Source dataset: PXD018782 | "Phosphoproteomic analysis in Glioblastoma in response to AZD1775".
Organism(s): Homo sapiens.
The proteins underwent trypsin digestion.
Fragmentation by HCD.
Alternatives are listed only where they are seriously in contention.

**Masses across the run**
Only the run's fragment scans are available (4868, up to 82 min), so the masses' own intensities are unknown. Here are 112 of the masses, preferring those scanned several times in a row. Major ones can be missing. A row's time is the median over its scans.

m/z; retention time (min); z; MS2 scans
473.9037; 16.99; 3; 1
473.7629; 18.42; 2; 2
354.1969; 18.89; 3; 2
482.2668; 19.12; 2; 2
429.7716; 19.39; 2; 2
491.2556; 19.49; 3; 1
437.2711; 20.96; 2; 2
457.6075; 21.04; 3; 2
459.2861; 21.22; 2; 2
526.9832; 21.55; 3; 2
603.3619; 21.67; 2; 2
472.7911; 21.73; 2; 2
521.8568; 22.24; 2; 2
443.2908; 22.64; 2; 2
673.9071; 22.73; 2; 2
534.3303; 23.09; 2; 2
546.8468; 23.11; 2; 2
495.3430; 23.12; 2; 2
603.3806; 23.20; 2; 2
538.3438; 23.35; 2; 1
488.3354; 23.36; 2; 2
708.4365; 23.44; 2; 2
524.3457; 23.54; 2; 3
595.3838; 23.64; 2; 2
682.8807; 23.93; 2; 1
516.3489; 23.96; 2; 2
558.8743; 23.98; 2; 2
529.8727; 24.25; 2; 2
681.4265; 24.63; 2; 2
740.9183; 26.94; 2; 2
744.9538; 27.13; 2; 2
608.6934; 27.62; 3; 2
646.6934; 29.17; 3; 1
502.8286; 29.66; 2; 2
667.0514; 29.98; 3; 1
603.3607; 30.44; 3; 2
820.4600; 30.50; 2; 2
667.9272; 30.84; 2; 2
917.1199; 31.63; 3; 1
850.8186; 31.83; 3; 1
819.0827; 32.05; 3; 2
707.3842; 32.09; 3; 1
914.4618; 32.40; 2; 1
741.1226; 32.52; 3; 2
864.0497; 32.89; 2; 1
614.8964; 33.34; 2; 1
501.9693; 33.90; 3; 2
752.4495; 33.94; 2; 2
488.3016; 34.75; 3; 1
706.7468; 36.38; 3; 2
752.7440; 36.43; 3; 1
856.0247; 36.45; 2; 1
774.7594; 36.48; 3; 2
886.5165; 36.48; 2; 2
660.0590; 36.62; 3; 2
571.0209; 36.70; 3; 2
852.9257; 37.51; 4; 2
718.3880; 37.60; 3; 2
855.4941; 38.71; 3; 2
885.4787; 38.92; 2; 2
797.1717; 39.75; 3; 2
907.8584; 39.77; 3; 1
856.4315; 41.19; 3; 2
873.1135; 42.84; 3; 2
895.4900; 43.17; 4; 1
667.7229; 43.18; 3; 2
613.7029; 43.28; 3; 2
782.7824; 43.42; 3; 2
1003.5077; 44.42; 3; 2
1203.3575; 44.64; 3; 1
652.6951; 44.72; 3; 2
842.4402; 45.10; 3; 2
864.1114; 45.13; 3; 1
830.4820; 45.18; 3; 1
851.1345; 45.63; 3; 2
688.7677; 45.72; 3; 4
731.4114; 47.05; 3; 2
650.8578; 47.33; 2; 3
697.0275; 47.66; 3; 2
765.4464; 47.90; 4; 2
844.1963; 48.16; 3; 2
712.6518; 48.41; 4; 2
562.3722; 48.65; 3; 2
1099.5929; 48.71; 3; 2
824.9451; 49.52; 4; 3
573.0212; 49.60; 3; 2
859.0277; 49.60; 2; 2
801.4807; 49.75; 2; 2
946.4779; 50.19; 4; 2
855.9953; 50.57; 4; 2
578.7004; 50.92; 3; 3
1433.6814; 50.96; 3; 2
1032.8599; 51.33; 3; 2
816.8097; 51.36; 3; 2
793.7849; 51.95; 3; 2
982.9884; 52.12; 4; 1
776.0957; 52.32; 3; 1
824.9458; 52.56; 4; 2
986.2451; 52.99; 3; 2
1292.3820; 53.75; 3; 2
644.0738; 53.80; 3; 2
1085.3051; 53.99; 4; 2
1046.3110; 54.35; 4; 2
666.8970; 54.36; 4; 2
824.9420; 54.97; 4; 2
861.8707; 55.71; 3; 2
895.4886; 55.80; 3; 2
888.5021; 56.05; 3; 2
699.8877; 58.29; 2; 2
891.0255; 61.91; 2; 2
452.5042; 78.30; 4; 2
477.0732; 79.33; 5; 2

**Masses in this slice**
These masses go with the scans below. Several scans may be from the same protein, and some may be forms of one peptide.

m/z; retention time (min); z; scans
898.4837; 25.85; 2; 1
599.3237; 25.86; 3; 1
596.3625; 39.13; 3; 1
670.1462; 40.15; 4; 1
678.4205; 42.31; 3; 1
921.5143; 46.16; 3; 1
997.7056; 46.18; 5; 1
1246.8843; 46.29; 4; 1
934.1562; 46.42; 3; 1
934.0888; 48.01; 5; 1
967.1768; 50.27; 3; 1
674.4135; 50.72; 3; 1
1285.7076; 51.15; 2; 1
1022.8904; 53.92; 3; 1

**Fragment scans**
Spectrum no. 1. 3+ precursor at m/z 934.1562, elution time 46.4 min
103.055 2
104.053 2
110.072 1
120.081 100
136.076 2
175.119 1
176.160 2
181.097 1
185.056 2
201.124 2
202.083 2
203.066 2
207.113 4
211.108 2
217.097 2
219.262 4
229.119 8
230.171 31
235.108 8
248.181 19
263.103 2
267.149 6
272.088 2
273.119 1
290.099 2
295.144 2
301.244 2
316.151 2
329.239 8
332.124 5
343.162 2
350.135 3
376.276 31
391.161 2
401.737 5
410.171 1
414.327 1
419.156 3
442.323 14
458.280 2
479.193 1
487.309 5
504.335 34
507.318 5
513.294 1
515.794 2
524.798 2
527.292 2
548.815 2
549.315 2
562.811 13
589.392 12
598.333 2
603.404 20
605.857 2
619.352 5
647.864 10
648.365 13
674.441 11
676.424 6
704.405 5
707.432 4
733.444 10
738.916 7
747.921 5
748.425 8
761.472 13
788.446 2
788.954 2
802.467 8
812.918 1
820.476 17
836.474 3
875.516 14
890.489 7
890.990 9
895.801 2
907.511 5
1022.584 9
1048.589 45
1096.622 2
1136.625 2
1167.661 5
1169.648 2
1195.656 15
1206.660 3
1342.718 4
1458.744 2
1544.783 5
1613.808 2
Fragment assignments: y1 = 376.28, y2 = 504.34, y3 = 603.40, y4 = 674.44, y5 = 761.47, y6 = 875.52, y7 = 1022.58, y8 = 1169.65, y11 = 1458.74, b1 = 329.24, b2 = 442.32, b3 = 589.39, b4 = 676.42, b5 = 733.44, b6 = 820.48, b8 = 1048.59, b9 = 1195.66, b10 = 1342.72, b12 = 1544.78, y2-NH3 = 487.31, b6-H2O = 802.47, b13-H2O = 1613.81, a1 = 301.24, a2 = 414.33, a9 = 1167.66, internal SD-H2O = 185.06, internal SL = 201.12, internal NS = 202.08, internal SD = 203.07, internal FS-CO = 207.11, internal FS-H2O = 217.10, internal LD = 229.12, internal FS = 235.11, internal DF = 263.10, internal FF-CO = 267.15, internal SDS-H2O = 272.09, internal NSA = 273.12, internal SDS = 290.10, internal FF = 295.14, internal SLD = 316.15, internal FSD-H2O = 332.12, internal FSD = 350.14, internal DFF = 410.17, imm(F) = 120.08, cleaved tag = 230.17
Peptide candidates: {"[TMT6plex]-VIFSGSLDFFSDSFFNSAVQK[TMT6plex]": "almost certain, 99%"}
From: Dolichyl-diphosphooligosaccharide--protein glycosyltransferase 48 kDa subunit (DDOST, P39656)

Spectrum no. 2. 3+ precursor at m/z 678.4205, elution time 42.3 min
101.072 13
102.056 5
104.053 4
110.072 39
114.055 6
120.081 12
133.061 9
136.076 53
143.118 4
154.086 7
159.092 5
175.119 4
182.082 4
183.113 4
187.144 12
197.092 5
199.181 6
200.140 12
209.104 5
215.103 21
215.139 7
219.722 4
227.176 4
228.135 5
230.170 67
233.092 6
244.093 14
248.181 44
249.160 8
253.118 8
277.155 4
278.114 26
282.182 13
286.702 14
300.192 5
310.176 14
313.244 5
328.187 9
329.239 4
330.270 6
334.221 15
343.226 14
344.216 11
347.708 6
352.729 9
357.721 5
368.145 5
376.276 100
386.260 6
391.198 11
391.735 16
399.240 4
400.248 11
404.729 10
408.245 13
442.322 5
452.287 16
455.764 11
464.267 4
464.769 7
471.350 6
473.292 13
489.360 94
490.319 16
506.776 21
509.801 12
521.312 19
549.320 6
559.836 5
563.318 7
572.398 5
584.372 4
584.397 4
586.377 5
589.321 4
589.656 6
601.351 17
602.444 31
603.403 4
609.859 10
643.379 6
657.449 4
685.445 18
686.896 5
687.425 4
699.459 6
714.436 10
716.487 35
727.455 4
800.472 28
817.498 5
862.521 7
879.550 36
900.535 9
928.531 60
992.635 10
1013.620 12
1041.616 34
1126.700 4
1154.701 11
Fragment assignments: y1 = 376.28, y2 = 489.36, y3 = 602.44, y4 = 716.49, y5 = 879.55, y6 = 992.64, b1 = 114.06, b2 = 215.10, b3 = 328.19, b4 = 685.45, b4++ = 343.23, b5 = 800.47, b6 = 928.53, b6++ = 464.77, b7 = 1041.62, b7++ = 521.31, b8 = 1154.70, y2-H2O = 471.35, y4-NH3 = 699.46, y5-NH3 = 862.52, b2-H2O = 197.09, b3-H2O = 310.18, b4-H2O++ = 334.22, b5-H2O++ = 391.74, b6-H2O++ = 455.76, a3 = 300.19, a4 = 657.45, a6 = 900.54, a7 = 1013.62, a8 = 1126.70, internal TL-CO = 187.14, internal LI-CO = 199.18, internal NL-CO = 200.14, internal TL = 215.14, internal LI = 227.18, internal NL = 228.14, internal DQ = 244.09, internal IY-CO = 249.16, internal IY = 277.16, internal YN = 278.11, internal IYN = 391.20, internal K[TMT6plex]D = 473.29, internal TLK[TMT6plex] = 572.40, internal LK[TMT6plex]D = 586.38, internal K[TMT6plex]DQ = 601.35, internal TLK[TMT6plex]D = 687.43, internal LK[TMT6plex]DQ = 714.44, imm(Q) = 101.07, imm(Y) = 136.08, cleaved tag = 230.17
Peptide candidates: {"[Acetyl]-ATLK[TMT6plex]DQLIYNLLK[TMT6plex]": "almost certain, 99%"}
From: L-lactate dehydrogenase A chain (LDHA, P00338)

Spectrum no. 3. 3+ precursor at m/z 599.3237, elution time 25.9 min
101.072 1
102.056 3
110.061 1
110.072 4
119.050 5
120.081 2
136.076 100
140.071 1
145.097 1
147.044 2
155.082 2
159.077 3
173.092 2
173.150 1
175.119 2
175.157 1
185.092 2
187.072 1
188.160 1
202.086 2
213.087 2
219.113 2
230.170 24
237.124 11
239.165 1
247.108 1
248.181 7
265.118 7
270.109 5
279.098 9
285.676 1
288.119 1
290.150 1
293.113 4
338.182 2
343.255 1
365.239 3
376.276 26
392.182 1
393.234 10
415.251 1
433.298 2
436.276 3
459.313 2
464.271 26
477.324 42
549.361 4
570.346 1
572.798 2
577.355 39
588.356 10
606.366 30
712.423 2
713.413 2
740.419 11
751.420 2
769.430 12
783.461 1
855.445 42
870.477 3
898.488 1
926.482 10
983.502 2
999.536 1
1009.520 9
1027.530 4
Fragment assignments: y1 = 376.28, y2 = 477.32, y2++ = 239.17, y3 = 606.37, y4 = 769.43, y5 = 870.48, b1 = 393.23, b2 = 464.27, b3 = 577.36, b4 = 740.42, b5 = 855.45, b6 = 926.48, b7 = 1027.53, y2-H2O = 459.31, y3-H2O = 588.36, y4-H2O = 751.42, b7-H2O = 1009.52, a1 = 365.24, a2 = 436.28, a3 = 549.36, a4 = 712.42, a6 = 898.49, a7 = 999.54, internal AT-CO = 145.10, internal AT-H2O = 155.08, internal DA-CO = 159.08, internal AT = 173.09, internal DA = 187.07, internal TY-CO = 237.12, internal TY-H2O = 247.11, internal TY = 265.12, internal DAT-H2O = 270.11, internal YD = 279.10, internal DAT = 288.12, internal YE = 293.11, internal LYD = 392.18, imm(E) = 102.06, imm(Y) = 136.08, cleaved tag = 230.17
Peptide candidates: {"[TMT6plex]-YALYDATYETK[TMT6plex]": "almost certain, 99%"}
From: Cofilin-1 (CFL1, P23528) (or a close relative)

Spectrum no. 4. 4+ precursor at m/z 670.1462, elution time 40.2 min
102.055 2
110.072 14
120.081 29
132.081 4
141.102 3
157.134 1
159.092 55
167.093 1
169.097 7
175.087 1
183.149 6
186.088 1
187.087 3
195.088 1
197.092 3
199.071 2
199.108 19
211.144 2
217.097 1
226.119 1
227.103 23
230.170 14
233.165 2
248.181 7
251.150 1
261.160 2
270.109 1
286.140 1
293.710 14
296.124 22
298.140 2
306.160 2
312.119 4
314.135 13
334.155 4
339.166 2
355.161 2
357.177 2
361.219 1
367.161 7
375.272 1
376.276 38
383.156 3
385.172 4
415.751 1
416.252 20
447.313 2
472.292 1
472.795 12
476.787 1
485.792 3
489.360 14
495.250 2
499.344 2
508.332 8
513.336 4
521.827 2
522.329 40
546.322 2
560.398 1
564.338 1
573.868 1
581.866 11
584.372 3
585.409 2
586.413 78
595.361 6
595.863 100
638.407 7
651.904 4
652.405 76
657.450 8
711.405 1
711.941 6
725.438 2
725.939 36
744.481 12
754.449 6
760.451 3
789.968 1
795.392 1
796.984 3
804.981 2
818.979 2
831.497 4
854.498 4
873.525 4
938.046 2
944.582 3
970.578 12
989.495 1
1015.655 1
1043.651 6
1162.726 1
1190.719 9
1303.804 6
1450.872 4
Fragment assignments: y1 = 376.28, y2 = 489.36, y3 = 586.41, y3++ = 293.71, y4 = 657.45, y5 = 744.48, y6 = 873.53, y7 = 970.58, y7++ = 485.79, b3 = 831.50, b3++ = 416.25, b4 = 944.58, b4++ = 472.80, b5 = 1043.65, b5++ = 522.33, b6 = 1190.72, b6++ = 595.86, b7 = 1303.80, b7++ = 652.41, b8 = 1450.87, b8++ = 725.94, b9++ = 818.98, b10++ = 854.50, y7-H2O++ = 476.79, a5 = 1015.66, a6 = 1162.73, internal AP-CO = 141.10, internal AP = 169.10, internal PL-CO = 183.15, internal PE-CO = 199.11, internal PL = 211.14, internal PE = 227.10, internal FI-CO = 233.17, internal FI = 261.16, internal PES-H2O = 296.12, internal APE = 298.14, internal FW-CO = 306.16, internal PES = 314.14, internal FW = 334.16, internal APES = 385.17, imm(E) = 102.06, imm(F) = 120.08, imm(W) = 159.09, cleaved tag = 230.17
Peptide candidates: {"[TMT6plex]-K[TMT6plex]EDLVFIFWAPESAPLK[TMT6plex]": "almost certain, 99%"}
From: Cofilin-1 (CFL1, P23528) (or a close relative)

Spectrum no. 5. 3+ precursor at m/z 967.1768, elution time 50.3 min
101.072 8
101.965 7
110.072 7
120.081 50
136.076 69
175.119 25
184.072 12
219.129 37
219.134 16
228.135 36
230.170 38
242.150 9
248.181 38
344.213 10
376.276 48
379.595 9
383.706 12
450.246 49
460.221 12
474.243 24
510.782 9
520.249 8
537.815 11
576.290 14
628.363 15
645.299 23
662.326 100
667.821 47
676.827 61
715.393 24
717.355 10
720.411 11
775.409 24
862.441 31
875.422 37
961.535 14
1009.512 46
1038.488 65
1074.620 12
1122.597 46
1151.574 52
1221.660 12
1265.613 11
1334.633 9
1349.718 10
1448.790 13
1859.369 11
Fragment assignments: y1 = 175.12, y3 = 450.25, y5 = 662.33, y6 = 775.41, y7 = 862.44, y8 = 1009.51, y9 = 1122.60, y10 = 1221.66, y11 = 1349.72, y12 = 1448.79, b1 = 344.21, b4 = 628.36, b5 = 715.39, b6 = 875.42, b7 = 1038.49, b8 = 1151.57, b9 = 1265.61, y5-NH3 = 645.30, b10-H2O = 1334.63, internal LN = 228.14, imm(Q) = 101.07, imm(F) = 120.08, imm(Y) = 136.08, cleaved tag = 230.17
Peptide candidates: {"[TMT6plex]-NLGNSC[Carbamidomethyl]YLNSVVQVLFSIPDFQR": "almost certain, 99%"}
From: Ubiquitin carboxyl-terminal hydrolase 5 (USP5, P45974)

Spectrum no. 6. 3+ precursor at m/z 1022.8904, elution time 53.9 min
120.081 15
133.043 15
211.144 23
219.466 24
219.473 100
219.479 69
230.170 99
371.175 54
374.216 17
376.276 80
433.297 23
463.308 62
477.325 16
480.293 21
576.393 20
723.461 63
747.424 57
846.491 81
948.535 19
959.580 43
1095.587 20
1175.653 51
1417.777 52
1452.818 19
Fragment assignments: y1 = 376.28, y2 = 463.31, y3 = 576.39, y4 = 723.46, y7 = 1095.59, b4 = 747.42, b5 = 846.49, b6 = 959.58, b8 = 1175.65, b10 = 1417.78, y6-H2O = 948.54, internal PL = 211.14, internal PLC[Carbamidomethyl] = 371.18, imm(F) = 120.08, imm(C(cam)) = 133.04, cleaved tag = 230.17
Peptide candidates: {"[TMT6plex]-IFEQVLSELEPLC[Carbamidomethyl]LAEQDFISK[TMT6plex]": "highly likely, 90%"}
From: Exocyst complex component 1 (EXOC1, Q9NV70)

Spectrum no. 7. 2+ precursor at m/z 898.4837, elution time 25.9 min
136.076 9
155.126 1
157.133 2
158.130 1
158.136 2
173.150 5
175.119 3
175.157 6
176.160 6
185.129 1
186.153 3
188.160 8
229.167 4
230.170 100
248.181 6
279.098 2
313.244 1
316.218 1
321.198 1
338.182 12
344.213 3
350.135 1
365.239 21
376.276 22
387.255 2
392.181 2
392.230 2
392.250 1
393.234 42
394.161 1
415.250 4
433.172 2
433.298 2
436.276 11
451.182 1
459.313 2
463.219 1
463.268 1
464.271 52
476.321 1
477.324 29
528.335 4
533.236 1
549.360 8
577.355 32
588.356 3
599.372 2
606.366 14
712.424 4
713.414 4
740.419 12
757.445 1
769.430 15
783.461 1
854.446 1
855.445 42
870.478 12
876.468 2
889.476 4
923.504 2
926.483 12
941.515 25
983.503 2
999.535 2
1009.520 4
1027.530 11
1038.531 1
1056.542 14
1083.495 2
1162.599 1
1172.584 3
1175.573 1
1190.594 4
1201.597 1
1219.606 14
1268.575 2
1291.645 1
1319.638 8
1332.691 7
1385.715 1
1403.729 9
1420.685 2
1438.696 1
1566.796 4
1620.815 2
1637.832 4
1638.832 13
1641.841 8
Same neutral mass as scan 3, at another charge and at about the same time. The peaks in common include that scan's b5, b6, b7, y1, y2, y3, y4 and y5.
Fragment assignments: y1 = 376.28, y2 = 477.32, y3 = 606.37, y4 = 769.43, y5 = 870.48, y6 = 941.52, y7 = 1056.54, y8 = 1219.61, y9 = 1332.69, y10 = 1403.73, b1 = 393.23, b2 = 464.27, b3 = 577.36, b4 = 740.42, b5 = 855.45, b6 = 926.48, b7 = 1027.53, b8 = 1190.59, b9 = 1319.64, b10 = 1420.69, y2-H2O = 459.31, y3-H2O = 588.36, y6-H2O = 923.50, y7-H2O = 1038.53, y8-H2O = 1201.60, y10-H2O = 1385.72, b7-H2O = 1009.52, b8-H2O = 1172.58, a1 = 365.24, a2 = 436.28, a3 = 549.36, a4 = 712.42, a7 = 999.54, a8 = 1162.60, a9 = 1291.65, parent-H2O++ = 889.48, internal AL-CO = 157.13, internal AL = 185.13, internal YD = 279.10, internal YDA = 350.14, internal LYD = 392.18, internal TYE = 394.16, internal YDAT = 451.18, internal ALYD = 463.22, imm(Y) = 136.08, cleaved tag = 230.17
Peptide candidates: {"[TMT6plex]-YALYDATYETK[TMT6plex]": "almost certain, 99%"}
From: Cofilin-1 (CFL1, P23528) (or a close relative)

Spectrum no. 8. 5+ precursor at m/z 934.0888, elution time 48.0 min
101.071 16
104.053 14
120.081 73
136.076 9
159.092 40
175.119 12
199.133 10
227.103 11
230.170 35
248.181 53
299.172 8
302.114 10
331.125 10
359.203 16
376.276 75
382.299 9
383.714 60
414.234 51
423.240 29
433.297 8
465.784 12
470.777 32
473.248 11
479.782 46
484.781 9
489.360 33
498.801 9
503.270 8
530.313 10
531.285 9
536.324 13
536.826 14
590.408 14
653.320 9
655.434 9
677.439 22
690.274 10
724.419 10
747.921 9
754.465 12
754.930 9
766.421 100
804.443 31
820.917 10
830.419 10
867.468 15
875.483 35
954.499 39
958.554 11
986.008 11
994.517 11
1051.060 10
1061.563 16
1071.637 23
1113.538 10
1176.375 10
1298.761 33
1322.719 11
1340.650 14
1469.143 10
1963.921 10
Fragment assignments: y1 = 175.12, y3 = 359.20, y4 = 473.25, y7 = 766.42, y7++ = 383.71, y8 = 867.47, y10 = 1113.54, y12 = 1340.65, b5++ = 423.24, b6 = 958.55, b6++ = 479.78, b7 = 1071.64, b7++ = 536.32, b9 = 1298.76, b15++ = 994.52, b16++ = 1051.06, b5-H2O++ = 414.23, b6-H2O++ = 470.78, b12-NH3++ = 804.44, b15-NH3++ = 986.01, internal DQS = 331.13, internal PDNSFE = 690.27, imm(Q) = 101.07, imm(M) = 104.05, imm(F) = 120.08, imm(Y) = 136.08, cleaved tag = 230.17, b7++ 13C = 536.83
Peptide candidates: {"[TMT6plex]-THLYTLILNPDNSFEILVDQSVVNSGNLLNDMTPPVNPSR": "highly likely, 90%"}
From: Calnexin (CANX, P27824)

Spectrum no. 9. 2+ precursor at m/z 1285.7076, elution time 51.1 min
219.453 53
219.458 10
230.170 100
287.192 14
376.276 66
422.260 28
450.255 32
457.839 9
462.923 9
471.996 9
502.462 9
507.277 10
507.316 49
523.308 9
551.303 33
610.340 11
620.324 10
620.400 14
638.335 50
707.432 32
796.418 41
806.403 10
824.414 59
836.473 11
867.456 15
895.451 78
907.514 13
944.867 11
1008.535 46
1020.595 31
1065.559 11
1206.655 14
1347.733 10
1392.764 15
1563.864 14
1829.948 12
Fragment assignments: y1 = 376.28, y2 = 507.32, y3 = 620.40, y4 = 707.43, y5 = 836.47, y6 = 907.51, y7 = 1020.60, y9 = 1206.66, y11 = 1392.76, b1 = 287.19, b2 = 450.26, b3 = 551.30, b4 = 638.34, b5 = 824.41, b6 = 895.45, b7 = 1008.54, b8 = 1065.56, b4-H2O = 620.32, b5-H2O = 806.40, a2 = 422.26, a3 = 523.31, a4 = 610.34, a5 = 796.42, a6 = 867.46, cleaved tag = 230.17
Peptide candidates: {"[TMT6plex]-GYTSWAIGLSVADLAESIMK[TMT6plex]": "almost certain, 99%"}
From: L-lactate dehydrogenase A chain (LDHA, P00338)

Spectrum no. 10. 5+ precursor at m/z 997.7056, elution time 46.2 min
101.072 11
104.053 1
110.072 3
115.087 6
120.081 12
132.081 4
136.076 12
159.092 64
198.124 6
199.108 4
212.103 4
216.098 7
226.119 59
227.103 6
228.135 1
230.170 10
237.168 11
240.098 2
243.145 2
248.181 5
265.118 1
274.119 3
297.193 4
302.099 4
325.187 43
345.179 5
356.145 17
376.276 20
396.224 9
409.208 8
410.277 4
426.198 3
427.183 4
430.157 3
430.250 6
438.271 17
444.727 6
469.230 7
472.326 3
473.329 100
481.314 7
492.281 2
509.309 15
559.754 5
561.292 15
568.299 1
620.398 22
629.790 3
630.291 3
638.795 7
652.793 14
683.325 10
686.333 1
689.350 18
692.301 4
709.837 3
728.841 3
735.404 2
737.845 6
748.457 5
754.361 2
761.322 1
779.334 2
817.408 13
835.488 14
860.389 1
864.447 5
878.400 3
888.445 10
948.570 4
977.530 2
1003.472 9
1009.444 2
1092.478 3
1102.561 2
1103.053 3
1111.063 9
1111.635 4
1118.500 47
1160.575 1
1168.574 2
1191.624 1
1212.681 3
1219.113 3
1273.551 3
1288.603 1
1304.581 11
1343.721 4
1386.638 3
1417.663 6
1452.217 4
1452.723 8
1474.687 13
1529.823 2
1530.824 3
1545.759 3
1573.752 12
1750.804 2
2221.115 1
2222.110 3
Fragment assignments: y1 = 376.28, y2 = 473.33, y2++ = 237.17, y3 = 620.40, y4 = 748.46, y5 = 835.49, y6 = 948.57, y7 = 1111.64, y8 = 1212.68, y9 = 1343.72, y11 = 1529.82, y17 = 2221.12, y17++ = 1111.06, y18++ = 1168.57, y23++ = 1452.22, b2 = 430.25, b3 = 561.29, b4 = 689.35, b5 = 817.41, b6 = 888.45, b7 = 1003.47, b8 = 1118.50, b9 = 1304.58, b10 = 1417.66, b11 = 1474.69, b12 = 1573.75, a12 = 1545.76, internal PQ-CO = 198.12, internal PE-CO = 199.11, internal PN = 212.10, internal SQ = 216.10, internal PQ = 226.12, internal PE = 227.10, internal QV = 228.14, internal TY = 265.12, internal ADD = 302.10, internal VPQ = 325.19, internal PEE = 356.15, internal VDPN = 426.20, internal APEE = 427.18, internal QADD = 430.16, internal PQVI = 438.27, internal PEEI = 469.23, internal PQVIA = 509.31, internal PEEIV = 568.30, internal PEEIVD = 683.33, internal PNVDEH = 692.30, imm(Q) = 101.07, imm(M) = 104.05, imm(H) = 110.07, imm(F) = 120.08, imm(Y) = 136.08, imm(W) = 159.09, cleaved tag = 230.17, y23++ 13C = 1452.72, y11 13C = 1530.82, y17 13C = 2222.11
Peptide candidates: {"[TMT6plex]-EAMQQADDWLGVPQVIAPEEIVDPNVDEHSVMTYLSQFPK[TMT6plex]": "almost certain, 99%"}
From: Filamin-C (FLNC, Q14315)

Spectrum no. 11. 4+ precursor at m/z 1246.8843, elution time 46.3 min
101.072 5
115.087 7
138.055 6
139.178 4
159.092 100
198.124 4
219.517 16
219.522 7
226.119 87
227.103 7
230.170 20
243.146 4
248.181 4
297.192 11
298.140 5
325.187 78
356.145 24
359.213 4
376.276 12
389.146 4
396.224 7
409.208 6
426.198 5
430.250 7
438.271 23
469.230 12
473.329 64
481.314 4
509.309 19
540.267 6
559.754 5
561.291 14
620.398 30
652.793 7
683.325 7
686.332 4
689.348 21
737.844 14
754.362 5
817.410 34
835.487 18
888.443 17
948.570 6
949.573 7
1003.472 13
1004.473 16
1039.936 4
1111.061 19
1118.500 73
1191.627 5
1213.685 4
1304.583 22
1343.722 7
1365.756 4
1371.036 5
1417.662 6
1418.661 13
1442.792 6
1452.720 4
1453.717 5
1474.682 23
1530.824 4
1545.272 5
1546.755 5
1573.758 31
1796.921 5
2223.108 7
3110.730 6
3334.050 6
Same neutral mass as scan 10, at another charge and at about the same time. Shared peaks include that scan's b12, y1, y2, y3, y5, y6, y9 and y17++.
Fragment assignments: y1 = 376.28, y2 = 473.33, y3 = 620.40, y5 = 835.49, y6 = 948.57, y9 = 1343.72, y10 = 1442.79, y17++ = 1111.06, b1 = 359.21, b2 = 430.25, b3 = 561.29, b4 = 689.35, b5 = 817.41, b6 = 888.44, b7 = 1003.47, b8 = 1118.50, b9 = 1304.58, b10 = 1417.66, b11 = 1474.68, b12 = 1573.76, internal PQ-CO = 198.12, internal PQ = 226.12, internal PE = 227.10, internal APE = 298.14, internal VPQ = 325.19, internal PEE = 356.15, internal VDPN = 426.20, internal PQVI = 438.27, internal PEEI = 469.23, internal PQVIA = 509.31, internal PEEIVD = 683.33, imm(Q) = 101.07, imm(W) = 159.09, cleaved tag = 230.17, b7 13C = 1004.47
Peptide candidates: {"[TMT6plex]-EAMQQADDWLGVPQVIAPEEIVDPNVDEHSVMTYLSQFPK[TMT6plex]": "almost certain, 99%"}
From: Filamin-C (FLNC, Q14315)

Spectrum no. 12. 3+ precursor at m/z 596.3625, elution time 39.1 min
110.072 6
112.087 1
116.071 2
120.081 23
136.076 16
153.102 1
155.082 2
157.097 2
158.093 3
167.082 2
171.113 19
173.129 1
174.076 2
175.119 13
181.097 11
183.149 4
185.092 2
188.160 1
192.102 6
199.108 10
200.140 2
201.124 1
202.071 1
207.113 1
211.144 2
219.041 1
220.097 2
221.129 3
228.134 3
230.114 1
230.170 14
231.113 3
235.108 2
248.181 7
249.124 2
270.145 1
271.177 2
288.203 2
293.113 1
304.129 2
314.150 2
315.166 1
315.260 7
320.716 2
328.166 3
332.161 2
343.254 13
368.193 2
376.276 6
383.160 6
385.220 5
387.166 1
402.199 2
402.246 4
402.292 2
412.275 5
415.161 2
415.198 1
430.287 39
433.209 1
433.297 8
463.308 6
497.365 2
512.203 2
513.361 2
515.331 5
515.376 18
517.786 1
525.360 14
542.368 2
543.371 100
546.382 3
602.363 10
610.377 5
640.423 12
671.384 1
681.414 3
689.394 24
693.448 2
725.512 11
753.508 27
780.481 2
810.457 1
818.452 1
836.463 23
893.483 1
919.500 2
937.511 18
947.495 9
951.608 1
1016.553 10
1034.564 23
Fragment assignments: no assignments
Peptide candidates: no peptide assigned

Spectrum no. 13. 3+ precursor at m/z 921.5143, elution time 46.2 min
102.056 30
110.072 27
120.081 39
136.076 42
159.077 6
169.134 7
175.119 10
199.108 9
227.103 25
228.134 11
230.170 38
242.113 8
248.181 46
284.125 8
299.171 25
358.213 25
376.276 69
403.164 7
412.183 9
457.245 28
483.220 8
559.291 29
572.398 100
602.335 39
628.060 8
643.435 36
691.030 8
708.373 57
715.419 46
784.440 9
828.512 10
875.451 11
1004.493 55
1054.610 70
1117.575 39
Fragment assignments: b2 = 602.34, b3 = 715.42, b4 = 828.51, b6 = 1054.61, imm(E) = 102.06, imm(Y) = 136.08, cleaved tag = 230.17
Peptide candidates: {"[TMT6plex]-WWILEPY[Phospho]PTPVPK[TMT6plex]GK[TMT6plex]SP": "about even, 40%", "[TMT6plex]-WWILEPYPTPVPK[TMT6plex]GK[TMT6plex]S[Phospho]P": "about even, 40%", "[TMT6plex]-WWILEPYPT[Phospho]PVPK[TMT6plex]GK[TMT6plex]SP": "less likely, 10%"}
The peaks do not settle the modification site.
From: Beta-defensin 130A (DEFB130A, P0DP74)

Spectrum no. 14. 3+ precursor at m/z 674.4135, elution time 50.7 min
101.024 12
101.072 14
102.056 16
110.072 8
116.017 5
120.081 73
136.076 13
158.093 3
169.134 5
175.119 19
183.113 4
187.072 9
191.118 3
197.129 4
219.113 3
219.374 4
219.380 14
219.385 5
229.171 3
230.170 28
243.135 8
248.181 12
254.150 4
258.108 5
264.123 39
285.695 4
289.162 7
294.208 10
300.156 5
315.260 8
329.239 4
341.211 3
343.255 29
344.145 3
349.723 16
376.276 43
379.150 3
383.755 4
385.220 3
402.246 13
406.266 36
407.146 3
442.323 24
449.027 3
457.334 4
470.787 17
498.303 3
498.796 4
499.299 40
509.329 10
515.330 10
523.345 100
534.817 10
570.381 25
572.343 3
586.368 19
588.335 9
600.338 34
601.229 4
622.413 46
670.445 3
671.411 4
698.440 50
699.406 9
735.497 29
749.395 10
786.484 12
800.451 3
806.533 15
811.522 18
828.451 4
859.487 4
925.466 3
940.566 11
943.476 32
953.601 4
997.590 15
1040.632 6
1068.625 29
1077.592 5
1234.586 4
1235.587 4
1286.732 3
Fragment assignments: y1 = 376.28, y2 = 523.35, y3 = 622.41, y4 = 735.50, y5 = 806.53, y6 = 953.60, b1 = 329.24, b2 = 442.32, b3 = 570.38, b4 = 698.44, b5 = 811.52, b6 = 940.57, b7 = 997.59, b8 = 1068.63, b10 = 1286.73, a4 = 670.45, a8 = 1040.63, internal EG = 187.07, internal AF-CO = 191.12, internal AF = 219.11, internal LE = 243.14, internal EGA = 258.11, internal LEG = 300.16, imm(Q) = 101.07, imm(E) = 102.06, imm(F) = 120.08, cleaved tag = 230.17
Peptide candidates: {"[TMT6plex]-VIQQLEGAFALVFK[TMT6plex]": "almost certain, 99%"}
From: Glutamine--fructose-6-phosphate aminotransferase [isomerizing] 1 (GFPT1, Q06210) (or a close relative)

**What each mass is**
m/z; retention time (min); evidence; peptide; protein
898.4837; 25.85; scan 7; [TMT6plex]-YALYDATYETK[TMT6plex]; CFL1 (or a close relative)
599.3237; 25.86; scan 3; [TMT6plex]-YALYDATYETK[TMT6plex]; CFL1 (or a close relative)
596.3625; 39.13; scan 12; unlabelled; -
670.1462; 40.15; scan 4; [TMT6plex]-K[TMT6plex]EDLVFIFWAPESAPLK[TMT6plex]; CFL1 (or a close relative)
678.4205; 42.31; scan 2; [Acetyl]-ATLK[TMT6plex]DQLIYNLLK[TMT6plex]; LDHA
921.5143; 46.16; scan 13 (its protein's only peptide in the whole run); [TMT6plex]-WWILEPY[Phospho]PTPVPK[TMT6plex]GK[TMT6plex]SP (site uncertain); DEFB130A (rests on one peptide)
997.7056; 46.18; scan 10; [TMT6plex]-EAMQQADDWLGVPQVIAPEEIVDPNVDEHSVMTYLSQFPK[TMT6plex]; FLNC
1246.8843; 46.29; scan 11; [TMT6plex]-EAMQQADDWLGVPQVIAPEEIVDPNVDEHSVMTYLSQFPK[TMT6plex]; FLNC
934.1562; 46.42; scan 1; [TMT6plex]-VIFSGSLDFFSDSFFNSAVQK[TMT6plex]; DDOST
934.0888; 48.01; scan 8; [TMT6plex]-THLYTLILNPDNSFEILVDQSVVNSGNLLNDMTPPVNPSR; CANX
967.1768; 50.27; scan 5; [TMT6plex]-NLGNSC[Carbamidomethyl]YLNSVVQVLFSIPDFQR; USP5
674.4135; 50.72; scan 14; [TMT6plex]-VIQQLEGAFALVFK[TMT6plex]; GFPT1 (or a close relative)
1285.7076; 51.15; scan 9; [TMT6plex]-GYTSWAIGLSVADLAESIMK[TMT6plex]; LDHA
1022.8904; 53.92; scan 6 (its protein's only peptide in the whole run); [TMT6plex]-IFEQVLSELEPLC[Carbamidomethyl]LAEQDFISK[TMT6plex]; EXOC1 (rests on one peptide)

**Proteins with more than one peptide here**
- Scans 2 and 9: 2 peptides of L-lactate dehydrogenase A chain (LDHA, P00338). These scans cover residues 2-14 and 246-265 of its 332 residues.
- Scans 3, 4 and 7: 2 peptides of Cofilin-1 (CFL1, P23528). These scans cover residues 82-92 and 96-112 of its 166 residues. Each could also come from a close relative.